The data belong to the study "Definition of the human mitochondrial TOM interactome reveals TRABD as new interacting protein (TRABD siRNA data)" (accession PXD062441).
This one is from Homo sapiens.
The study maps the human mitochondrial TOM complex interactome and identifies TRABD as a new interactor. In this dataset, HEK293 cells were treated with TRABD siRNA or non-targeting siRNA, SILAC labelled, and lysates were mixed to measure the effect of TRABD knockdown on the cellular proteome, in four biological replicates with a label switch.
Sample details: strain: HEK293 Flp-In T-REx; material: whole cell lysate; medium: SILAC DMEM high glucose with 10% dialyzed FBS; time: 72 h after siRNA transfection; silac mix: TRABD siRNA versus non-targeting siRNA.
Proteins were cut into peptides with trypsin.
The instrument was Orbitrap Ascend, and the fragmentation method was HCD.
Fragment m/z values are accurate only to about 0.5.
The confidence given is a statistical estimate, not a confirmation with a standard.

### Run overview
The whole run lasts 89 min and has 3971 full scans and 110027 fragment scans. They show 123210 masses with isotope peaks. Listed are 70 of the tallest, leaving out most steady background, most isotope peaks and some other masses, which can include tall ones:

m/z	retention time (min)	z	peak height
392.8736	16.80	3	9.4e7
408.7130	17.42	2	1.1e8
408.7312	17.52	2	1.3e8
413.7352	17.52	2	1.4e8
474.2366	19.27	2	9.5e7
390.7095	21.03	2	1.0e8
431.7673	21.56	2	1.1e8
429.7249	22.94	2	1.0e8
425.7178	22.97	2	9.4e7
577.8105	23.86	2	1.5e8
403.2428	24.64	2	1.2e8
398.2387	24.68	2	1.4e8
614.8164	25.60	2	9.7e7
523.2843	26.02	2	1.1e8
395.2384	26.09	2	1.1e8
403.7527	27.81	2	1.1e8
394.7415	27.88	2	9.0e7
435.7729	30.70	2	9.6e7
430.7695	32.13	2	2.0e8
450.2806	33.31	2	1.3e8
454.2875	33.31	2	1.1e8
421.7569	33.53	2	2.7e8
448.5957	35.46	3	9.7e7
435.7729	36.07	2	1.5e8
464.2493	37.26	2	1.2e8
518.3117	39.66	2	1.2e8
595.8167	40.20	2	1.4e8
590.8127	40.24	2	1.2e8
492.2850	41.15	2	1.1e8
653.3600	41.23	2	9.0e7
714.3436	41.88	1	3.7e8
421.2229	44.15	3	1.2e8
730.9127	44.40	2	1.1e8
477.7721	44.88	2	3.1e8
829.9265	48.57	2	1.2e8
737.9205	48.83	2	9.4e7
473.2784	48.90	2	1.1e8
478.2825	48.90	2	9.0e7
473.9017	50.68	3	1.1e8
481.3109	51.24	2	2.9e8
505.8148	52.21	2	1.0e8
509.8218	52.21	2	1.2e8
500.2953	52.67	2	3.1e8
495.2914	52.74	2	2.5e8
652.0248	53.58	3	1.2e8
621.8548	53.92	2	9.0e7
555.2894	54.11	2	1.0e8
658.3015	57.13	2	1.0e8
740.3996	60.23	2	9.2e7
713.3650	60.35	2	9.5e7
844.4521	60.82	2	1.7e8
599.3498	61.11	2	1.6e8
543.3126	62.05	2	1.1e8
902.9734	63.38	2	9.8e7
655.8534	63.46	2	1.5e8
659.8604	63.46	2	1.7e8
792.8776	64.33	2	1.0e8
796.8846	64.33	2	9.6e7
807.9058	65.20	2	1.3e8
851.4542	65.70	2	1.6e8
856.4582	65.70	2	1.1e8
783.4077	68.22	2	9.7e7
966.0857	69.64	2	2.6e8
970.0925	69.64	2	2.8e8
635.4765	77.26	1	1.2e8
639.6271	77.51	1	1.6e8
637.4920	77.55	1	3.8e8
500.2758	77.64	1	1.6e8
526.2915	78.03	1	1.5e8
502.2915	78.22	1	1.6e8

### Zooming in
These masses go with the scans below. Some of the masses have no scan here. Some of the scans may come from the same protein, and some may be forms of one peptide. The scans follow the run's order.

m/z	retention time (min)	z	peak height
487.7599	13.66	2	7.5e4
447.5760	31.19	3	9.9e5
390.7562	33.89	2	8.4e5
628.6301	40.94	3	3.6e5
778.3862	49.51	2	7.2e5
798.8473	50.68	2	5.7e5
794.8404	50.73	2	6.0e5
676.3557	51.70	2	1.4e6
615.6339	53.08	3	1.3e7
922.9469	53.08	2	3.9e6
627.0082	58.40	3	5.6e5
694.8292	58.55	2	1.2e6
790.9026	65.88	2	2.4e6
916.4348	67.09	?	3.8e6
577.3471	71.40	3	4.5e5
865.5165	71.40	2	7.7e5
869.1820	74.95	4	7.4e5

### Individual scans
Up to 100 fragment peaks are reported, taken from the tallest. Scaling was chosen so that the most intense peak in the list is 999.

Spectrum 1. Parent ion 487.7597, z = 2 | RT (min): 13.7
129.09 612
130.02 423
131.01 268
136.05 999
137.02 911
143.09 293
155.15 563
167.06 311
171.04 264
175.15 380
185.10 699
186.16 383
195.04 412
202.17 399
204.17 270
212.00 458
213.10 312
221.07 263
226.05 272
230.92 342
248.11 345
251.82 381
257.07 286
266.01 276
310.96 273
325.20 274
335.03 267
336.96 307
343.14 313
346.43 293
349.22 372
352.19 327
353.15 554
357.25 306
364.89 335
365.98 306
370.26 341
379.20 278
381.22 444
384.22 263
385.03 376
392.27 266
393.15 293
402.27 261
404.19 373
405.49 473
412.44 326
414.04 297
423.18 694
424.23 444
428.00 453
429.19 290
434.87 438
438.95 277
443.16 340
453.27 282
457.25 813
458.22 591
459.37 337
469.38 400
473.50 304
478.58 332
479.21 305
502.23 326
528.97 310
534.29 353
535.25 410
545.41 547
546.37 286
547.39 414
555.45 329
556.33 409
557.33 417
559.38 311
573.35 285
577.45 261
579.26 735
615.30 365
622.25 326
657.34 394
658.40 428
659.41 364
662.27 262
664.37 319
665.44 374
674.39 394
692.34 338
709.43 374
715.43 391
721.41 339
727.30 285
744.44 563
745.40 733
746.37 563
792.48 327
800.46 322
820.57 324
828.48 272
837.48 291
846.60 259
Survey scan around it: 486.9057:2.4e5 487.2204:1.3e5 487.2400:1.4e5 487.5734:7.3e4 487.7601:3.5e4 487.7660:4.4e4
Candidates, best first: {"HGASPELQK[Label:13C(6)15N(2)]": "almost certain"}
Source protein: Peroxisomal membrane protein 11B (PEX11B, O96011)
Peak identities: 155.15 -> y1; 167.06 -> a2; 195.04 -> b2; 266.01 -> b3; 335.03 -> b4-H2O; 353.15 -> b4; 379.20 -> y3-NH3; 478.58 -> precursor-H2O²⁺; 579.26 -> b6; 622.25 -> y5; 692.34 -> b7; 709.43 -> y6; 837.48 -> y8

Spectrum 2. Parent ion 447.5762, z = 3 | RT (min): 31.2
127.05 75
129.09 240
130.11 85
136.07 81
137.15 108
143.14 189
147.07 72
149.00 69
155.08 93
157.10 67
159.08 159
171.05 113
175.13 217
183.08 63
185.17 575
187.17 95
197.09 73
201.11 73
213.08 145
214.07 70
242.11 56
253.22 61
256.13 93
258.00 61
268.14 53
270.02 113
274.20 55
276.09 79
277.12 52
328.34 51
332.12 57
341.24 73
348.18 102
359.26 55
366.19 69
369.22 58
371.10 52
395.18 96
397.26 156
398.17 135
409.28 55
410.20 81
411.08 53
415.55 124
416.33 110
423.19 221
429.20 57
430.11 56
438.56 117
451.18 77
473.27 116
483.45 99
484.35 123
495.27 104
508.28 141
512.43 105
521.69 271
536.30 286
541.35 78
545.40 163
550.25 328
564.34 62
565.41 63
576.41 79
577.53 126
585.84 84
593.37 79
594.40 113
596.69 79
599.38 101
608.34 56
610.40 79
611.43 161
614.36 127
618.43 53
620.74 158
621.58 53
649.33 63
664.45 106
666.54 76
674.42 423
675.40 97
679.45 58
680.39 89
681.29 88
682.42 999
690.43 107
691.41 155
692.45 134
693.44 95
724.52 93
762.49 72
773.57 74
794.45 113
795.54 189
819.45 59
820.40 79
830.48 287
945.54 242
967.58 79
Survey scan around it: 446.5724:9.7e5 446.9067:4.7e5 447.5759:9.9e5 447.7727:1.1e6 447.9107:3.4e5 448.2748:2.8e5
Candidates, best first: {"LGAGPDGVEEIKR": "almost certain"}
Source protein: Ribosomal protein S6 kinase alpha-3 (RPS6KA3, P51812)
Peak identities: 143.14 -> a2; 157.10 -> y1-H2O; 171.05 -> b2; 175.13 -> y1; 242.11 -> b3; 256.13 -> b6²⁺; 416.33 -> y3; 473.27 -> y8²⁺; 545.40 -> y4; 550.25 -> y10²⁺; 585.84 -> y11²⁺; 614.36 -> y12²⁺; 649.33 -> b8-H2O; 674.42 -> y5; 675.40 -> y5 iso1; 773.57 -> y6; 830.48 -> y7; 945.54 -> y8

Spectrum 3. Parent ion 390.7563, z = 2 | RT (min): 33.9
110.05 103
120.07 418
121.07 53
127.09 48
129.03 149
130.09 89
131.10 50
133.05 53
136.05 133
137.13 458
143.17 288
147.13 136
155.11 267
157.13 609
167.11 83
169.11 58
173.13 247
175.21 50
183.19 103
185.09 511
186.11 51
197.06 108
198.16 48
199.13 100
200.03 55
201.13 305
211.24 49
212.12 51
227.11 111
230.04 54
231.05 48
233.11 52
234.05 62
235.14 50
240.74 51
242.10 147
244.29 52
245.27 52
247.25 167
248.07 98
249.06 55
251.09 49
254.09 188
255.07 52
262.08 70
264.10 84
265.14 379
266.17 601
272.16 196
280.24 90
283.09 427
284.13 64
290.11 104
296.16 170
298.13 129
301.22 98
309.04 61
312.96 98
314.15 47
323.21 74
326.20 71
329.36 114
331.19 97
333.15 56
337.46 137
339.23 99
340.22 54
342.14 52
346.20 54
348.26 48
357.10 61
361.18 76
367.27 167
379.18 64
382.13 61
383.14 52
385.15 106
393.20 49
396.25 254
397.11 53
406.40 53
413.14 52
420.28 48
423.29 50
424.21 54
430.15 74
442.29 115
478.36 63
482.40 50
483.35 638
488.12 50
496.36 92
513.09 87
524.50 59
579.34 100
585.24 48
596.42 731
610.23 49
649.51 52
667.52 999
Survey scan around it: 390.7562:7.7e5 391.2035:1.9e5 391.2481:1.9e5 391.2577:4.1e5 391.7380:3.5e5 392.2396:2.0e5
Candidates, best first: {"IALSIQK[Label:13C(6)15N(2)]": "almost certain"}
Source protein: Protein Smaug homolog 2 (SAMD4B, Q5PRF9)
Peak identities: 137.13 -> y1-H2O; 155.11 -> y1; 157.13 -> a2; 167.11 -> b2-H2O; 185.09 -> b2; 242.10 -> y4²⁺; 265.14 -> y2-H2O; 266.17 -> y2-NH3; 280.24 -> b3-H2O; 283.09 -> y2; 298.13 -> b3; 367.27 -> b4-H2O; 379.18 -> y3-NH3; 385.15 -> b4; 396.25 -> y3; 397.11 -> y3 iso1; 483.35 -> y4; 579.34 -> y5-NH3; 596.42 -> y5; 667.52 -> y6

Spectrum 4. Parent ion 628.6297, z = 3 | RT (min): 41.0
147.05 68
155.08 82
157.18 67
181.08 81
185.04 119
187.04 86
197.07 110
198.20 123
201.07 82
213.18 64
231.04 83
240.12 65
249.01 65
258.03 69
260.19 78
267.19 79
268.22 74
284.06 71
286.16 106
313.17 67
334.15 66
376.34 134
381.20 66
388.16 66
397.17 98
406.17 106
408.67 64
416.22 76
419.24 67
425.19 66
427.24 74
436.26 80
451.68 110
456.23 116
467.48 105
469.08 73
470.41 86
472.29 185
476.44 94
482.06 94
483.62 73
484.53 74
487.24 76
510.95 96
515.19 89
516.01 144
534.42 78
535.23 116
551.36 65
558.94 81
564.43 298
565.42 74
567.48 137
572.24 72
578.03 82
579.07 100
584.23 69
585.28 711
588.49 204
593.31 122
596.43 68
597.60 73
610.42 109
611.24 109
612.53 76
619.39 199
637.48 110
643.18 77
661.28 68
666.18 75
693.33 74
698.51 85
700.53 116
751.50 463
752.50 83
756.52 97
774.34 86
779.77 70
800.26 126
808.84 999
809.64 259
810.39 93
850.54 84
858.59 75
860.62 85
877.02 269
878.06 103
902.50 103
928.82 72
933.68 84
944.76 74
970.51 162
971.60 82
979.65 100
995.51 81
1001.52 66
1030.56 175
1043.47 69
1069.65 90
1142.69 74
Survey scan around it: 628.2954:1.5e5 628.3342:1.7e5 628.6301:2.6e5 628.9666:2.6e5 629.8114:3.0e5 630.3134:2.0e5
Candidates, best first: {"MK[Label:13C(6)15N(2)]DTDSEEEIR[Label:13C(6)15N(4)]EAFR[Label:13C(6)15N(4)]": "almost certain"}
Source protein: Calmodulin-1 (CALM1, P0DP23)
Peak identities: 185.04 -> y1; 240.12 -> a2; 535.23 -> y8²⁺; 567.48 -> b14³⁺; 698.51 -> y5; 751.50 -> y12²⁺; 808.84 -> y13²⁺; 850.54 -> b14²⁺; 877.02 -> y14²⁺; 1069.65 -> y8

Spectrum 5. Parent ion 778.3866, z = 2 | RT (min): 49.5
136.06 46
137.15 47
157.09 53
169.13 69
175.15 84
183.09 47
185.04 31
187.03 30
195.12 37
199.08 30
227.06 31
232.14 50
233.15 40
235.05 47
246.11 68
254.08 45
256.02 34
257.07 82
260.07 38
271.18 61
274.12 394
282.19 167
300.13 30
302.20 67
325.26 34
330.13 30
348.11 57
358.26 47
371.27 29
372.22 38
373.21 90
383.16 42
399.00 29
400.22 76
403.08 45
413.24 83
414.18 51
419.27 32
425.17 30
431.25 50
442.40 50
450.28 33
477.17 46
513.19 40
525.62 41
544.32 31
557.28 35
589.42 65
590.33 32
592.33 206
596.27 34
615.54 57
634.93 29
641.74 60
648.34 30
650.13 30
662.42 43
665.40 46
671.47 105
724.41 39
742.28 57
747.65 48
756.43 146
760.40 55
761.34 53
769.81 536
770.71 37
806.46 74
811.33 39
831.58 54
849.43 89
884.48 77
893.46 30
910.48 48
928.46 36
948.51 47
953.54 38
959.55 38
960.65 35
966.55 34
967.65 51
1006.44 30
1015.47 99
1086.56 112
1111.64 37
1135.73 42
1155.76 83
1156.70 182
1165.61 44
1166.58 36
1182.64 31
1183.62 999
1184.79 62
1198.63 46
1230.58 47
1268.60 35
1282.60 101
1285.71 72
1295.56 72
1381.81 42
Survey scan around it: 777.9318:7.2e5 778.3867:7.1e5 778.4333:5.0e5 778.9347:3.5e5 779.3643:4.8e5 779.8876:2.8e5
Candidates, best first: {"LC[Carbamidomethyl]VPAMNVNDSVTK[Label:13C(6)15N(2)]": "almost certain"}
Source protein: S-adenosylhomocysteine hydrolase-like protein 1 (AHCYL1, O43865) (or a close relative)
Peak identities: 137.15 -> y1-H2O; 246.11 -> a2; 257.07 -> b2-NH3; 274.12 -> b2; 373.21 -> b3; 557.28 -> y5; 592.33 -> y11²⁺; 671.47 -> y6; 769.81 -> precursor-H2O²⁺; 884.48 -> y8; 1015.47 -> y9; 1086.56 -> y10; 1165.61 -> y11-H2O; 1183.62 -> y11; 1184.79 -> y11 iso1; 1282.60 -> y12 or b12-H2O

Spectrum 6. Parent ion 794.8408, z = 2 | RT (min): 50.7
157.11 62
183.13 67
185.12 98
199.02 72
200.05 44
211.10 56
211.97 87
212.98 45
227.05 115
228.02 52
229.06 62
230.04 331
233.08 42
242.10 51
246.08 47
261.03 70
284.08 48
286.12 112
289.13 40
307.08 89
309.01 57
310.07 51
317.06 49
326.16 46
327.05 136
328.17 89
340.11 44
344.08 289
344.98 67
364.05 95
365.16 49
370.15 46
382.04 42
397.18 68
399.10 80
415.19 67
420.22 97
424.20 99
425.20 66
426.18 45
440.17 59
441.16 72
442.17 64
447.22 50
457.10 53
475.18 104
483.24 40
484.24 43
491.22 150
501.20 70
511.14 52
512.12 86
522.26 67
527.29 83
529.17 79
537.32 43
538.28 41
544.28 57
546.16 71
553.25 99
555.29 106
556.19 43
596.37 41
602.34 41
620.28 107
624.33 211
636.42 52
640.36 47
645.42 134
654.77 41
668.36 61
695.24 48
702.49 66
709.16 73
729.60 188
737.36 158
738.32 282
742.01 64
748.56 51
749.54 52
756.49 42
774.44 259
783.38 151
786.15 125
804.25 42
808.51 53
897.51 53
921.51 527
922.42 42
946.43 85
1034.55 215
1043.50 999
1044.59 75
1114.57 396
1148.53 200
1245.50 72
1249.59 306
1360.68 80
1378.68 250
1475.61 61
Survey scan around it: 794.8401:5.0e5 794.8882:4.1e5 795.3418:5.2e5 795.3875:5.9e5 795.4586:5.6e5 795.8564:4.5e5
Candidates, best first: {"DNNMAPYYEALC[Carbamidomethyl]K": "almost certain"}
Source protein: 26S proteasome non-ATPase regulatory subunit 6 (PSMD6, Q15008)
Peak identities: 211.97 -> b2-H2O; 230.04 -> b2; 289.13 -> y2-H2O; 307.08 -> y2; 326.16 -> b3-H2O; 327.05 -> b3-NH3; 344.08 -> b3; 420.22 -> y3; 447.22 -> a4; 457.10 -> b4-H2O; 475.18 -> b4; 491.22 -> y4; 522.26 -> y8²⁺; 529.17 -> b5-NH3; 546.16 -> b5; 602.34 -> y5-H2O; 620.28 -> y5; 737.36 -> y12²⁺; 783.38 -> y6; 786.15 -> precursor-H2O²⁺; 946.43 -> y7; 1043.50 -> y8; 1044.59 -> y8 iso1; 1114.57 -> y9; 1245.50 -> y10

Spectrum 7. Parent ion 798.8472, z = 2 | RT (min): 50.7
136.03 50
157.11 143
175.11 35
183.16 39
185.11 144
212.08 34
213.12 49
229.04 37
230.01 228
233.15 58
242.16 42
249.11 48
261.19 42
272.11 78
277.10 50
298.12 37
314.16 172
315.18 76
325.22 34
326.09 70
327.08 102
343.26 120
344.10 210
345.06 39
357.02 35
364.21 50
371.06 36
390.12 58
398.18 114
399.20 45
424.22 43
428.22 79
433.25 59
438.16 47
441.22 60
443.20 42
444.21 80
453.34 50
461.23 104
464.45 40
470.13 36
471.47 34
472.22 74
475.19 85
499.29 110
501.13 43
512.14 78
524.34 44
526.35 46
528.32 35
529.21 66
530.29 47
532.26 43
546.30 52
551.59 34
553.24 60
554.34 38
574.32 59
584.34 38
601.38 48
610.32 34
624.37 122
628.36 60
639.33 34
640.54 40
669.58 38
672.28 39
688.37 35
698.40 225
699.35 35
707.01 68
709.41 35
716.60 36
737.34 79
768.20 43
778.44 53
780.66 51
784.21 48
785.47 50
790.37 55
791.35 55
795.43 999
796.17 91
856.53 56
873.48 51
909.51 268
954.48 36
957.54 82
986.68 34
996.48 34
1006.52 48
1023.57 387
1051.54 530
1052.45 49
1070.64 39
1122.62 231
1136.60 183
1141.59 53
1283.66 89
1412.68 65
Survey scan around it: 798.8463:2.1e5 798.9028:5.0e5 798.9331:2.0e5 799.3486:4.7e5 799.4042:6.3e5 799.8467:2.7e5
Relative to scan 6, this peptide measures about 8.01 Da heavier. Recurring here: that scan's b2, b3, b4 and b5. Moved by the same mass: scan 6's y2 to 315.18, y3 to 428.22, y4 to 499.29, y5 to 628.36, y6 to 791.35.
Candidates, best first: {"DNNMAPYYEALC[Carbamidomethyl]K[Label:13C(6)15N(2)]": "almost certain"}
Source protein: 26S proteasome non-ATPase regulatory subunit 6 (PSMD6, Q15008)
Peak identities: 136.03 -> Imm-Y; 212.08 -> b2-H2O; 213.12 -> b2-NH3; 230.01 -> b2; 298.12 -> y2-NH3; 315.18 -> y2; 326.09 -> b3-H2O; 327.08 -> b3-NH3; 344.10 -> b3; 428.22 -> y3; 475.19 -> b4; 499.29 -> y4; 529.21 -> b5-NH3; 546.30 -> b5; 610.32 -> y5-H2O; 628.36 -> y5; 791.35 -> y6; 954.48 -> y7; 1051.54 -> y8; 1052.45 -> y8 iso1; 1122.62 -> y9

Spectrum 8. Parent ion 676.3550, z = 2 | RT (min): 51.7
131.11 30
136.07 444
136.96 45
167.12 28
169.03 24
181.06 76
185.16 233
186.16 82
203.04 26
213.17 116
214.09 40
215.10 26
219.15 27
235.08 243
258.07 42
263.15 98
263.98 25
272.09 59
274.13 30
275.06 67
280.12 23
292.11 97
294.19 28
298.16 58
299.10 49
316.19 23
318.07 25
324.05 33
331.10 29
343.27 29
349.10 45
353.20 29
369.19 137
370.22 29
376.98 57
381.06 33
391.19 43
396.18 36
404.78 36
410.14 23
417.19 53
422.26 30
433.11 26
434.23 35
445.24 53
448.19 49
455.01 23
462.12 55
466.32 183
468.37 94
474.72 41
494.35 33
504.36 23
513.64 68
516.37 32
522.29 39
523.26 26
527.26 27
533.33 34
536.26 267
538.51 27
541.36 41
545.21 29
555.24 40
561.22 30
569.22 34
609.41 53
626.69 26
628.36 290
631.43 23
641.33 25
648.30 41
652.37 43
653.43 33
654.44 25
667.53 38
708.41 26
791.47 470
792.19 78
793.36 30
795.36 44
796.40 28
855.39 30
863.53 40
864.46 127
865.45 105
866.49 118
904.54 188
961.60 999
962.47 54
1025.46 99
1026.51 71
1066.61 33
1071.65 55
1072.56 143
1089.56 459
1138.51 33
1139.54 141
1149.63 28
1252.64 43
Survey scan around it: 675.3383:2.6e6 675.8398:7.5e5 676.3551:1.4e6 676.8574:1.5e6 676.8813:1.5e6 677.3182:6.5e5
Candidates, best first: {"VYQGLYC[Carbamidomethyl]VAIR[Label:13C(6)15N(4)]": "almost certain"}
Source protein: 26S proteasome non-ATPase regulatory subunit 6 (PSMD6, Q15008)
Peak identities: 136.07 -> Imm-Y; 167.12 -> y1-H2O; 185.16 -> y1; 235.08 -> a2; 263.15 -> b2; 298.16 -> y2; 369.19 -> y3; 370.22 -> y3 iso1; 391.19 -> b3; 448.19 -> b4; 468.37 -> y4; 533.33 -> a5; 628.36 -> y5; 791.47 -> y6; 866.49 -> b7-H2O; 904.54 -> y7; 961.60 -> y8; 962.47 -> y8 iso1; 1072.56 -> y9-NH3; 1089.56 -> y9; 1139.54 -> a10; 1149.63 -> b10-H2O; 1252.64 -> y10

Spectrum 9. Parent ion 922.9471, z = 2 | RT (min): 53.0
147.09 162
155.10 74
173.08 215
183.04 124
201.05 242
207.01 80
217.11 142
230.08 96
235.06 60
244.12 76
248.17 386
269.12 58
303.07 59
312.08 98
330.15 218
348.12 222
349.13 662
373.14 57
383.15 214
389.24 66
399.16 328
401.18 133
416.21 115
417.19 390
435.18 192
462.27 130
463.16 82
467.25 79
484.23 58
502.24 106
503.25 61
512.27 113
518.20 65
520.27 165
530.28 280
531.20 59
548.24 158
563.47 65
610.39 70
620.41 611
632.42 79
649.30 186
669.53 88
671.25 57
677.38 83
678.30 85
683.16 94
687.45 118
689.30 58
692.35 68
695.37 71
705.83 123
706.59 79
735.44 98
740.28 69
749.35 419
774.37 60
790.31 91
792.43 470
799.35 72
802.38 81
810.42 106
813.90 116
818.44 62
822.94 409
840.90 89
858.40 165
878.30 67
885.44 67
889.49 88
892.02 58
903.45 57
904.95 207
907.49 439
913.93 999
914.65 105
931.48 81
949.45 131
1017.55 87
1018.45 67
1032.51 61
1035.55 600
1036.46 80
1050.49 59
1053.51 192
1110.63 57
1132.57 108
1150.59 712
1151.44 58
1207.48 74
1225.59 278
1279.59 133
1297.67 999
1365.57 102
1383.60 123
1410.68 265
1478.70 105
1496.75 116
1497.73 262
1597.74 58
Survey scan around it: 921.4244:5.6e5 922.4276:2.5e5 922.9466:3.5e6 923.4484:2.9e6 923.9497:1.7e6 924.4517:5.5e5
Candidates, best first: {"EAFSLFDKDGDGTITTK": "almost certain"}
Source protein: Calmodulin-1 (CALM1, P0DP23)
Peak identities: 147.09 -> y1; 173.08 -> a2; 183.04 -> b2-H2O; 201.05 -> b2; 230.08 -> y2-H2O; 248.17 -> y2; 330.15 -> b3-H2O; 348.12 -> b3; 349.13 -> y3; 417.19 -> b4-H2O; 435.18 -> b4; 462.27 -> y4; 520.27 -> a5; 530.28 -> b5-H2O; 531.20 -> b5-H2O iso1; 548.24 -> b5; 563.47 -> y5; 620.41 -> y6; 649.30 -> y12²⁺; 677.38 -> b6-H2O; 678.30 -> b6-NH3; 692.35 -> b13²⁺; 695.37 -> b6; 705.83 -> y13²⁺; 735.44 -> y7; 749.35 -> y14²⁺; 774.37 -> y8-H2O; 792.43 -> y8; 799.35 -> b15²⁺; 810.42 -> b7; 822.94 -> y15²⁺; 858.40 -> y16²⁺; 889.49 -> y9-H2O; 907.49 -> y9; 913.93 -> precursor-H2O²⁺; 1017.55 -> y10-H2O; 1035.55 -> y10; 1053.51 -> b9; 1110.63 -> b10; 1132.57 -> y11-H2O; 1150.59 -> y11; 1151.44 -> y11 iso1; 1207.48 -> b11-H2O; 1225.59 -> b11; 1279.59 -> y12-H2O; 1297.67 -> y12; 1365.57 -> b13-H2O; 1383.60 -> b13; 1410.68 -> y13; 1478.70 -> b14-H2O; 1496.75 -> b14; 1497.73 -> y14; 1597.74 -> b15

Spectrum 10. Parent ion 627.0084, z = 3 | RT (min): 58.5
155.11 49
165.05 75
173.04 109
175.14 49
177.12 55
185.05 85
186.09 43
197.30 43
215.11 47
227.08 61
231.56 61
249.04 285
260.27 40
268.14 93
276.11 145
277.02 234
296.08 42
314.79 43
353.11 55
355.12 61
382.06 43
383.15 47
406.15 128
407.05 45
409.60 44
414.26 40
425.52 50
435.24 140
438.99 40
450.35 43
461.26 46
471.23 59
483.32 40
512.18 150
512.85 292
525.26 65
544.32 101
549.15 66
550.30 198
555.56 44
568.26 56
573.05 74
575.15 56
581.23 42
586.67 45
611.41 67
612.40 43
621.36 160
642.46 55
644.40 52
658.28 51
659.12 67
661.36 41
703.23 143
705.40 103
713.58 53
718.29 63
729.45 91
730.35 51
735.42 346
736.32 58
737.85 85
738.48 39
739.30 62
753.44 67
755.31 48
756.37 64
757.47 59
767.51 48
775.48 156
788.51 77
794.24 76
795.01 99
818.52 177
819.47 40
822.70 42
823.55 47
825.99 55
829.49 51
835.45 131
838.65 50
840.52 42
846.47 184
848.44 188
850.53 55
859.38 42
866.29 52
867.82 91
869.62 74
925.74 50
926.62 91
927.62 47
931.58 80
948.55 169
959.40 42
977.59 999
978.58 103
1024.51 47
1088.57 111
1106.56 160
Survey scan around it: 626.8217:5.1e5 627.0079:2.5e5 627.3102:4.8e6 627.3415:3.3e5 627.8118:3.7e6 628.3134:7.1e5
Candidates, best first: {"DLK[Label:13C(6)15N(2)]PENILLDEEGHIK[Label:13C(6)15N(2)]": "highly likely"}
Source protein: Ribosomal protein S6 kinase alpha-3 (RPS6KA3, P51812) (or a close relative)
Peak identities: 155.11 -> y1; 268.14 -> y2; 621.36 -> precursor-H2O³⁺; 705.40 -> b6; 737.85 -> b13²⁺; 818.52 -> b7; 819.47 -> b7 iso1; 835.45 -> y7; 931.58 -> b8; 948.55 -> y8

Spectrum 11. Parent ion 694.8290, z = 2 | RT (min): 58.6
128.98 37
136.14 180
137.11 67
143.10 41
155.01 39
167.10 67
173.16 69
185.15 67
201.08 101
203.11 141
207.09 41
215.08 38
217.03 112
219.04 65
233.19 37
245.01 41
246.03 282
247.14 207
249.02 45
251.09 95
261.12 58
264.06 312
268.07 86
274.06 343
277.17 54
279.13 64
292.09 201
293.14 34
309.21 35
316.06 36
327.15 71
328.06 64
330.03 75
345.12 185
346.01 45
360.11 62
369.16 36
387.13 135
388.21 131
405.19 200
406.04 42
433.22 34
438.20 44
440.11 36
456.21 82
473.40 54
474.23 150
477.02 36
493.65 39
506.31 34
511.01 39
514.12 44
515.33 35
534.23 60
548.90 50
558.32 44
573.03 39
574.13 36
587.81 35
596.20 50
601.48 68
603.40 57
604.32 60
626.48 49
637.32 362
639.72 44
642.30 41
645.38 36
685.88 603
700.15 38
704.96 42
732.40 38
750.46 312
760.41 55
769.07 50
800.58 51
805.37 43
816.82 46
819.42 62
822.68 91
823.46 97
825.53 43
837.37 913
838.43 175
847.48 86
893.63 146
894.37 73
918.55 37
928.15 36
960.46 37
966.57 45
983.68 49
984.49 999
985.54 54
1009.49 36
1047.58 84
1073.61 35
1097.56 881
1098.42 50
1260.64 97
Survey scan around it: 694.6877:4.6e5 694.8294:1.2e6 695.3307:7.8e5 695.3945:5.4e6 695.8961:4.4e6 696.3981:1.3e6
Candidates, best first: {"QYLFSLYEC[Carbamidomethyl]R[Label:13C(6)15N(4)]": "almost certain"}
Source protein: 26S proteasome non-ATPase regulatory subunit 6 (PSMD6, Q15008)
Peak identities: 136.14 -> Imm-Y; 167.10 -> y1-H2O; 185.15 -> y1; 264.06 -> a2; 274.06 -> b2-H2O; 292.09 -> b2; 327.15 -> y2-H2O; 345.12 -> y2; 387.13 -> b3-H2O; 405.19 -> b3; 406.04 -> b3 iso1; 456.21 -> y3-H2O; 474.23 -> y3; 534.23 -> b4-H2O; 637.32 -> y4; 685.88 -> precursor-H2O²⁺; 732.40 -> y5-H2O; 750.46 -> y5; 819.42 -> y6-H2O; 837.37 -> y6; 838.43 -> y6 iso1; 984.49 -> y7; 985.54 -> y7 iso1; 1097.56 -> y8; 1098.42 -> y8 iso1; 1260.64 -> y9

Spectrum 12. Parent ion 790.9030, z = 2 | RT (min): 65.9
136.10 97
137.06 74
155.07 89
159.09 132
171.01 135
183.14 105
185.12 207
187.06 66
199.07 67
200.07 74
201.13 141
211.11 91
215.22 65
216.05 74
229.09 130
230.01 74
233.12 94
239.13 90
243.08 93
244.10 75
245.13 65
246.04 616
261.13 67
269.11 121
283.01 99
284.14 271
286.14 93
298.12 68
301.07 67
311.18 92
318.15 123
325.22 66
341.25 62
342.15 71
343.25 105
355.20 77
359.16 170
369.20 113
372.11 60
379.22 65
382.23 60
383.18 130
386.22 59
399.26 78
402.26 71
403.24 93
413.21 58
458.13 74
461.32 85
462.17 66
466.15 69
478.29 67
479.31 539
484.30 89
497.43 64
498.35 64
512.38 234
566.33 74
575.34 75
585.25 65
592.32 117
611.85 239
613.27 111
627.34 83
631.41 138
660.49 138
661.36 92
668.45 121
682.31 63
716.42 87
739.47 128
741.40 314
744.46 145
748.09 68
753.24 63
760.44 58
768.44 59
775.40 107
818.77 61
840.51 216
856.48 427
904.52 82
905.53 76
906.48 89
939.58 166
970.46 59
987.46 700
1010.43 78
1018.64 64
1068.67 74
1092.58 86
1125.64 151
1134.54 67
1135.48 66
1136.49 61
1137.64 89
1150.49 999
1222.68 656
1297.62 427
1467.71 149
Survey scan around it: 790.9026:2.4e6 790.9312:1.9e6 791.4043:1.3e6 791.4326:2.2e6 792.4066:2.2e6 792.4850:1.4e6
Candidates, best first: {"IGLFYMDNDLITR[Label:13C(6)15N(4)]": "almost certain"}
Source protein: 26S proteasome non-ATPase regulatory subunit 6 (PSMD6, Q15008)
Peak identities: 136.10 -> Imm-Y; 171.01 -> b2; 185.12 -> y1; 269.11 -> y2-NH3; 284.14 -> b3; 286.14 -> y2; 382.23 -> y3-NH3; 399.26 -> y3; 403.24 -> a4; 413.21 -> b4-H2O; 512.38 -> y4; 566.33 -> a5; 627.34 -> y5; 741.40 -> y6; 840.51 -> b7; 856.48 -> y7; 970.46 -> y8-NH3; 987.46 -> y8; 1150.49 -> y9; 1297.62 -> y10; 1467.71 -> y12

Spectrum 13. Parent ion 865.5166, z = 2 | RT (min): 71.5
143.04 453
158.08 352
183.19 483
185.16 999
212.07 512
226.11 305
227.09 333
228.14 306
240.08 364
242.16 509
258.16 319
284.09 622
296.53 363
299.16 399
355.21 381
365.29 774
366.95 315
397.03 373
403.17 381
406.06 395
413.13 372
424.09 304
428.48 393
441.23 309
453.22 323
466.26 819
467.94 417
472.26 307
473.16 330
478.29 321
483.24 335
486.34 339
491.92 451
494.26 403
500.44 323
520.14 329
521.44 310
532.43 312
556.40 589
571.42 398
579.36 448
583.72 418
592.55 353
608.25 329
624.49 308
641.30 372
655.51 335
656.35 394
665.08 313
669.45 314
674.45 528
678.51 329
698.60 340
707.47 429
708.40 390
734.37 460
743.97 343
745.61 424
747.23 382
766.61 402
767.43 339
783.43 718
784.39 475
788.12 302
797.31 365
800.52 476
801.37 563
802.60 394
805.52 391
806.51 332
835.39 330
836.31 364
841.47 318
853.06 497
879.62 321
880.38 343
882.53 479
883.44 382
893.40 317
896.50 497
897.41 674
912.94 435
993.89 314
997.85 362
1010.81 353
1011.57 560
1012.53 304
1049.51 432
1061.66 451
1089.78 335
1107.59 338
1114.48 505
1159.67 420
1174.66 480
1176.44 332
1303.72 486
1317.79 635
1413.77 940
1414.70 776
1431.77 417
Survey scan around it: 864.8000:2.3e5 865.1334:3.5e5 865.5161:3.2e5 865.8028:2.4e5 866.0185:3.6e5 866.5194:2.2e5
Candidates, best first: {"NALQELQQIIITPIK[Label:13C(6)15N(2)]": "almost certain"}
Source protein: Protein Smaug homolog 2 (SAMD4B, Q5PRF9)
Peak identities: 158.08 -> a2; 299.16 -> b3; 365.29 -> y3; 466.26 -> y4; 556.40 -> b5; 579.36 -> y5; 669.45 -> b6; 797.31 -> b7; 805.52 -> y7; 1061.66 -> y9; 1174.66 -> y10; 1303.72 -> y11; 1431.77 -> y12

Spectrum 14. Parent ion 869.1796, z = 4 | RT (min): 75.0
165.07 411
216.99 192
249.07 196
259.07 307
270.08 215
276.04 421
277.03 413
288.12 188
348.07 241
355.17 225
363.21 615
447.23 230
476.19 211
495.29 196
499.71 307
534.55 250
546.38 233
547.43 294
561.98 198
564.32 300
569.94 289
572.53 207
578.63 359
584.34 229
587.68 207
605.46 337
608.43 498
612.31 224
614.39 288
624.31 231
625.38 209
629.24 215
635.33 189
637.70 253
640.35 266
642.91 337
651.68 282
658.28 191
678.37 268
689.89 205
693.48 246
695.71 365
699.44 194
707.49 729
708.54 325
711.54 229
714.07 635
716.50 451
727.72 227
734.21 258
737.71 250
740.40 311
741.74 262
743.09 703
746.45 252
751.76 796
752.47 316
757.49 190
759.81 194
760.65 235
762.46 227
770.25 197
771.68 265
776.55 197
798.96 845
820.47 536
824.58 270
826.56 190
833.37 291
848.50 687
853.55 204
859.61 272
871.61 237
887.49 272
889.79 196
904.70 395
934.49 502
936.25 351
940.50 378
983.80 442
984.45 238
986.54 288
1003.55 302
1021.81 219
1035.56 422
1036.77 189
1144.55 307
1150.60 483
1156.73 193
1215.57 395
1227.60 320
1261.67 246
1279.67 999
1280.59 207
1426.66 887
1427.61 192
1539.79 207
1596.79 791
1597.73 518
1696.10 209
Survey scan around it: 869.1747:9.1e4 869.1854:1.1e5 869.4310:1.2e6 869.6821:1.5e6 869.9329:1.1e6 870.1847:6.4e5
Candidates, best first: no reliable match

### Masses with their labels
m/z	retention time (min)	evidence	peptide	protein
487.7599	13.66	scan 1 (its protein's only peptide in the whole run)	HGASPELQK[Label:13C(6)15N(2)]	PEX11B (rests on one peptide)
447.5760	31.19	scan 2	LGAGPDGVEEIKR	RPS6KA3
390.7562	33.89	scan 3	IALSIQK[Label:13C(6)15N(2)]	SAMD4B
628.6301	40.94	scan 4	MK[Label:13C(6)15N(2)]DTDSEEEIR[Label:13C(6)15N(4)]EAFR[Label:13C(6)15N(4)]	CALM1
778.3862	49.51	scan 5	LC[Carbamidomethyl]VPAMNVNDSVTK[Label:13C(6)15N(2)]	AHCYL1 (or a close relative)
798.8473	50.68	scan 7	DNNMAPYYEALC[Carbamidomethyl]K[Label:13C(6)15N(2)]	PSMD6
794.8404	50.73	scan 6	DNNMAPYYEALC[Carbamidomethyl]K	PSMD6
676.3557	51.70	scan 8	VYQGLYC[Carbamidomethyl]VAIR[Label:13C(6)15N(4)]	PSMD6
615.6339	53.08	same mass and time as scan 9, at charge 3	EAFSLFDKDGDGTITTK	CALM1
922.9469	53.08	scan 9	EAFSLFDKDGDGTITTK	CALM1
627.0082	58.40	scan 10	DLK[Label:13C(6)15N(2)]PENILLDEEGHIK[Label:13C(6)15N(2)]	RPS6KA3 (or a close relative)
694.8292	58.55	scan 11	QYLFSLYEC[Carbamidomethyl]R[Label:13C(6)15N(4)]	PSMD6
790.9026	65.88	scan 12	IGLFYMDNDLITR[Label:13C(6)15N(4)]	PSMD6
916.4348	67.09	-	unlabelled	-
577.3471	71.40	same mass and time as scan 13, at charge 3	NALQELQQIIITPIK[Label:13C(6)15N(2)]	SAMD4B
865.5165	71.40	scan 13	NALQELQQIIITPIK[Label:13C(6)15N(2)]	SAMD4B
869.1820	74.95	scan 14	unlabelled	-

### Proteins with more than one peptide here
- Scans 2 and 10: 2 peptides of Ribosomal protein S6 kinase alpha-3 (RPS6KA3, P51812). These scans cover residues 193-208 and 311-323 of its 740 residues. 1 of the peptides could also come from a close relative.
- Scans 3 and 13: 2 peptides of Protein Smaug homolog 2 (SAMD4B, Q5PRF9). These scans cover residues 349-355 and 378-392 of its 694 residues.
- Scans 4 and 9: 2 peptides of Calmodulin-1 (CALM1, P0DP23). These scans cover residues 15-31 and 77-91 of its 149 residues.
- Scans 6, 7, 8, 11 and 12: 4 peptides of 26S proteasome non-ATPase regulatory subunit 6 (PSMD6, Q15008). These scans cover residues 47-59, 147-159, 182-192 and 258-267 of its 389 residues.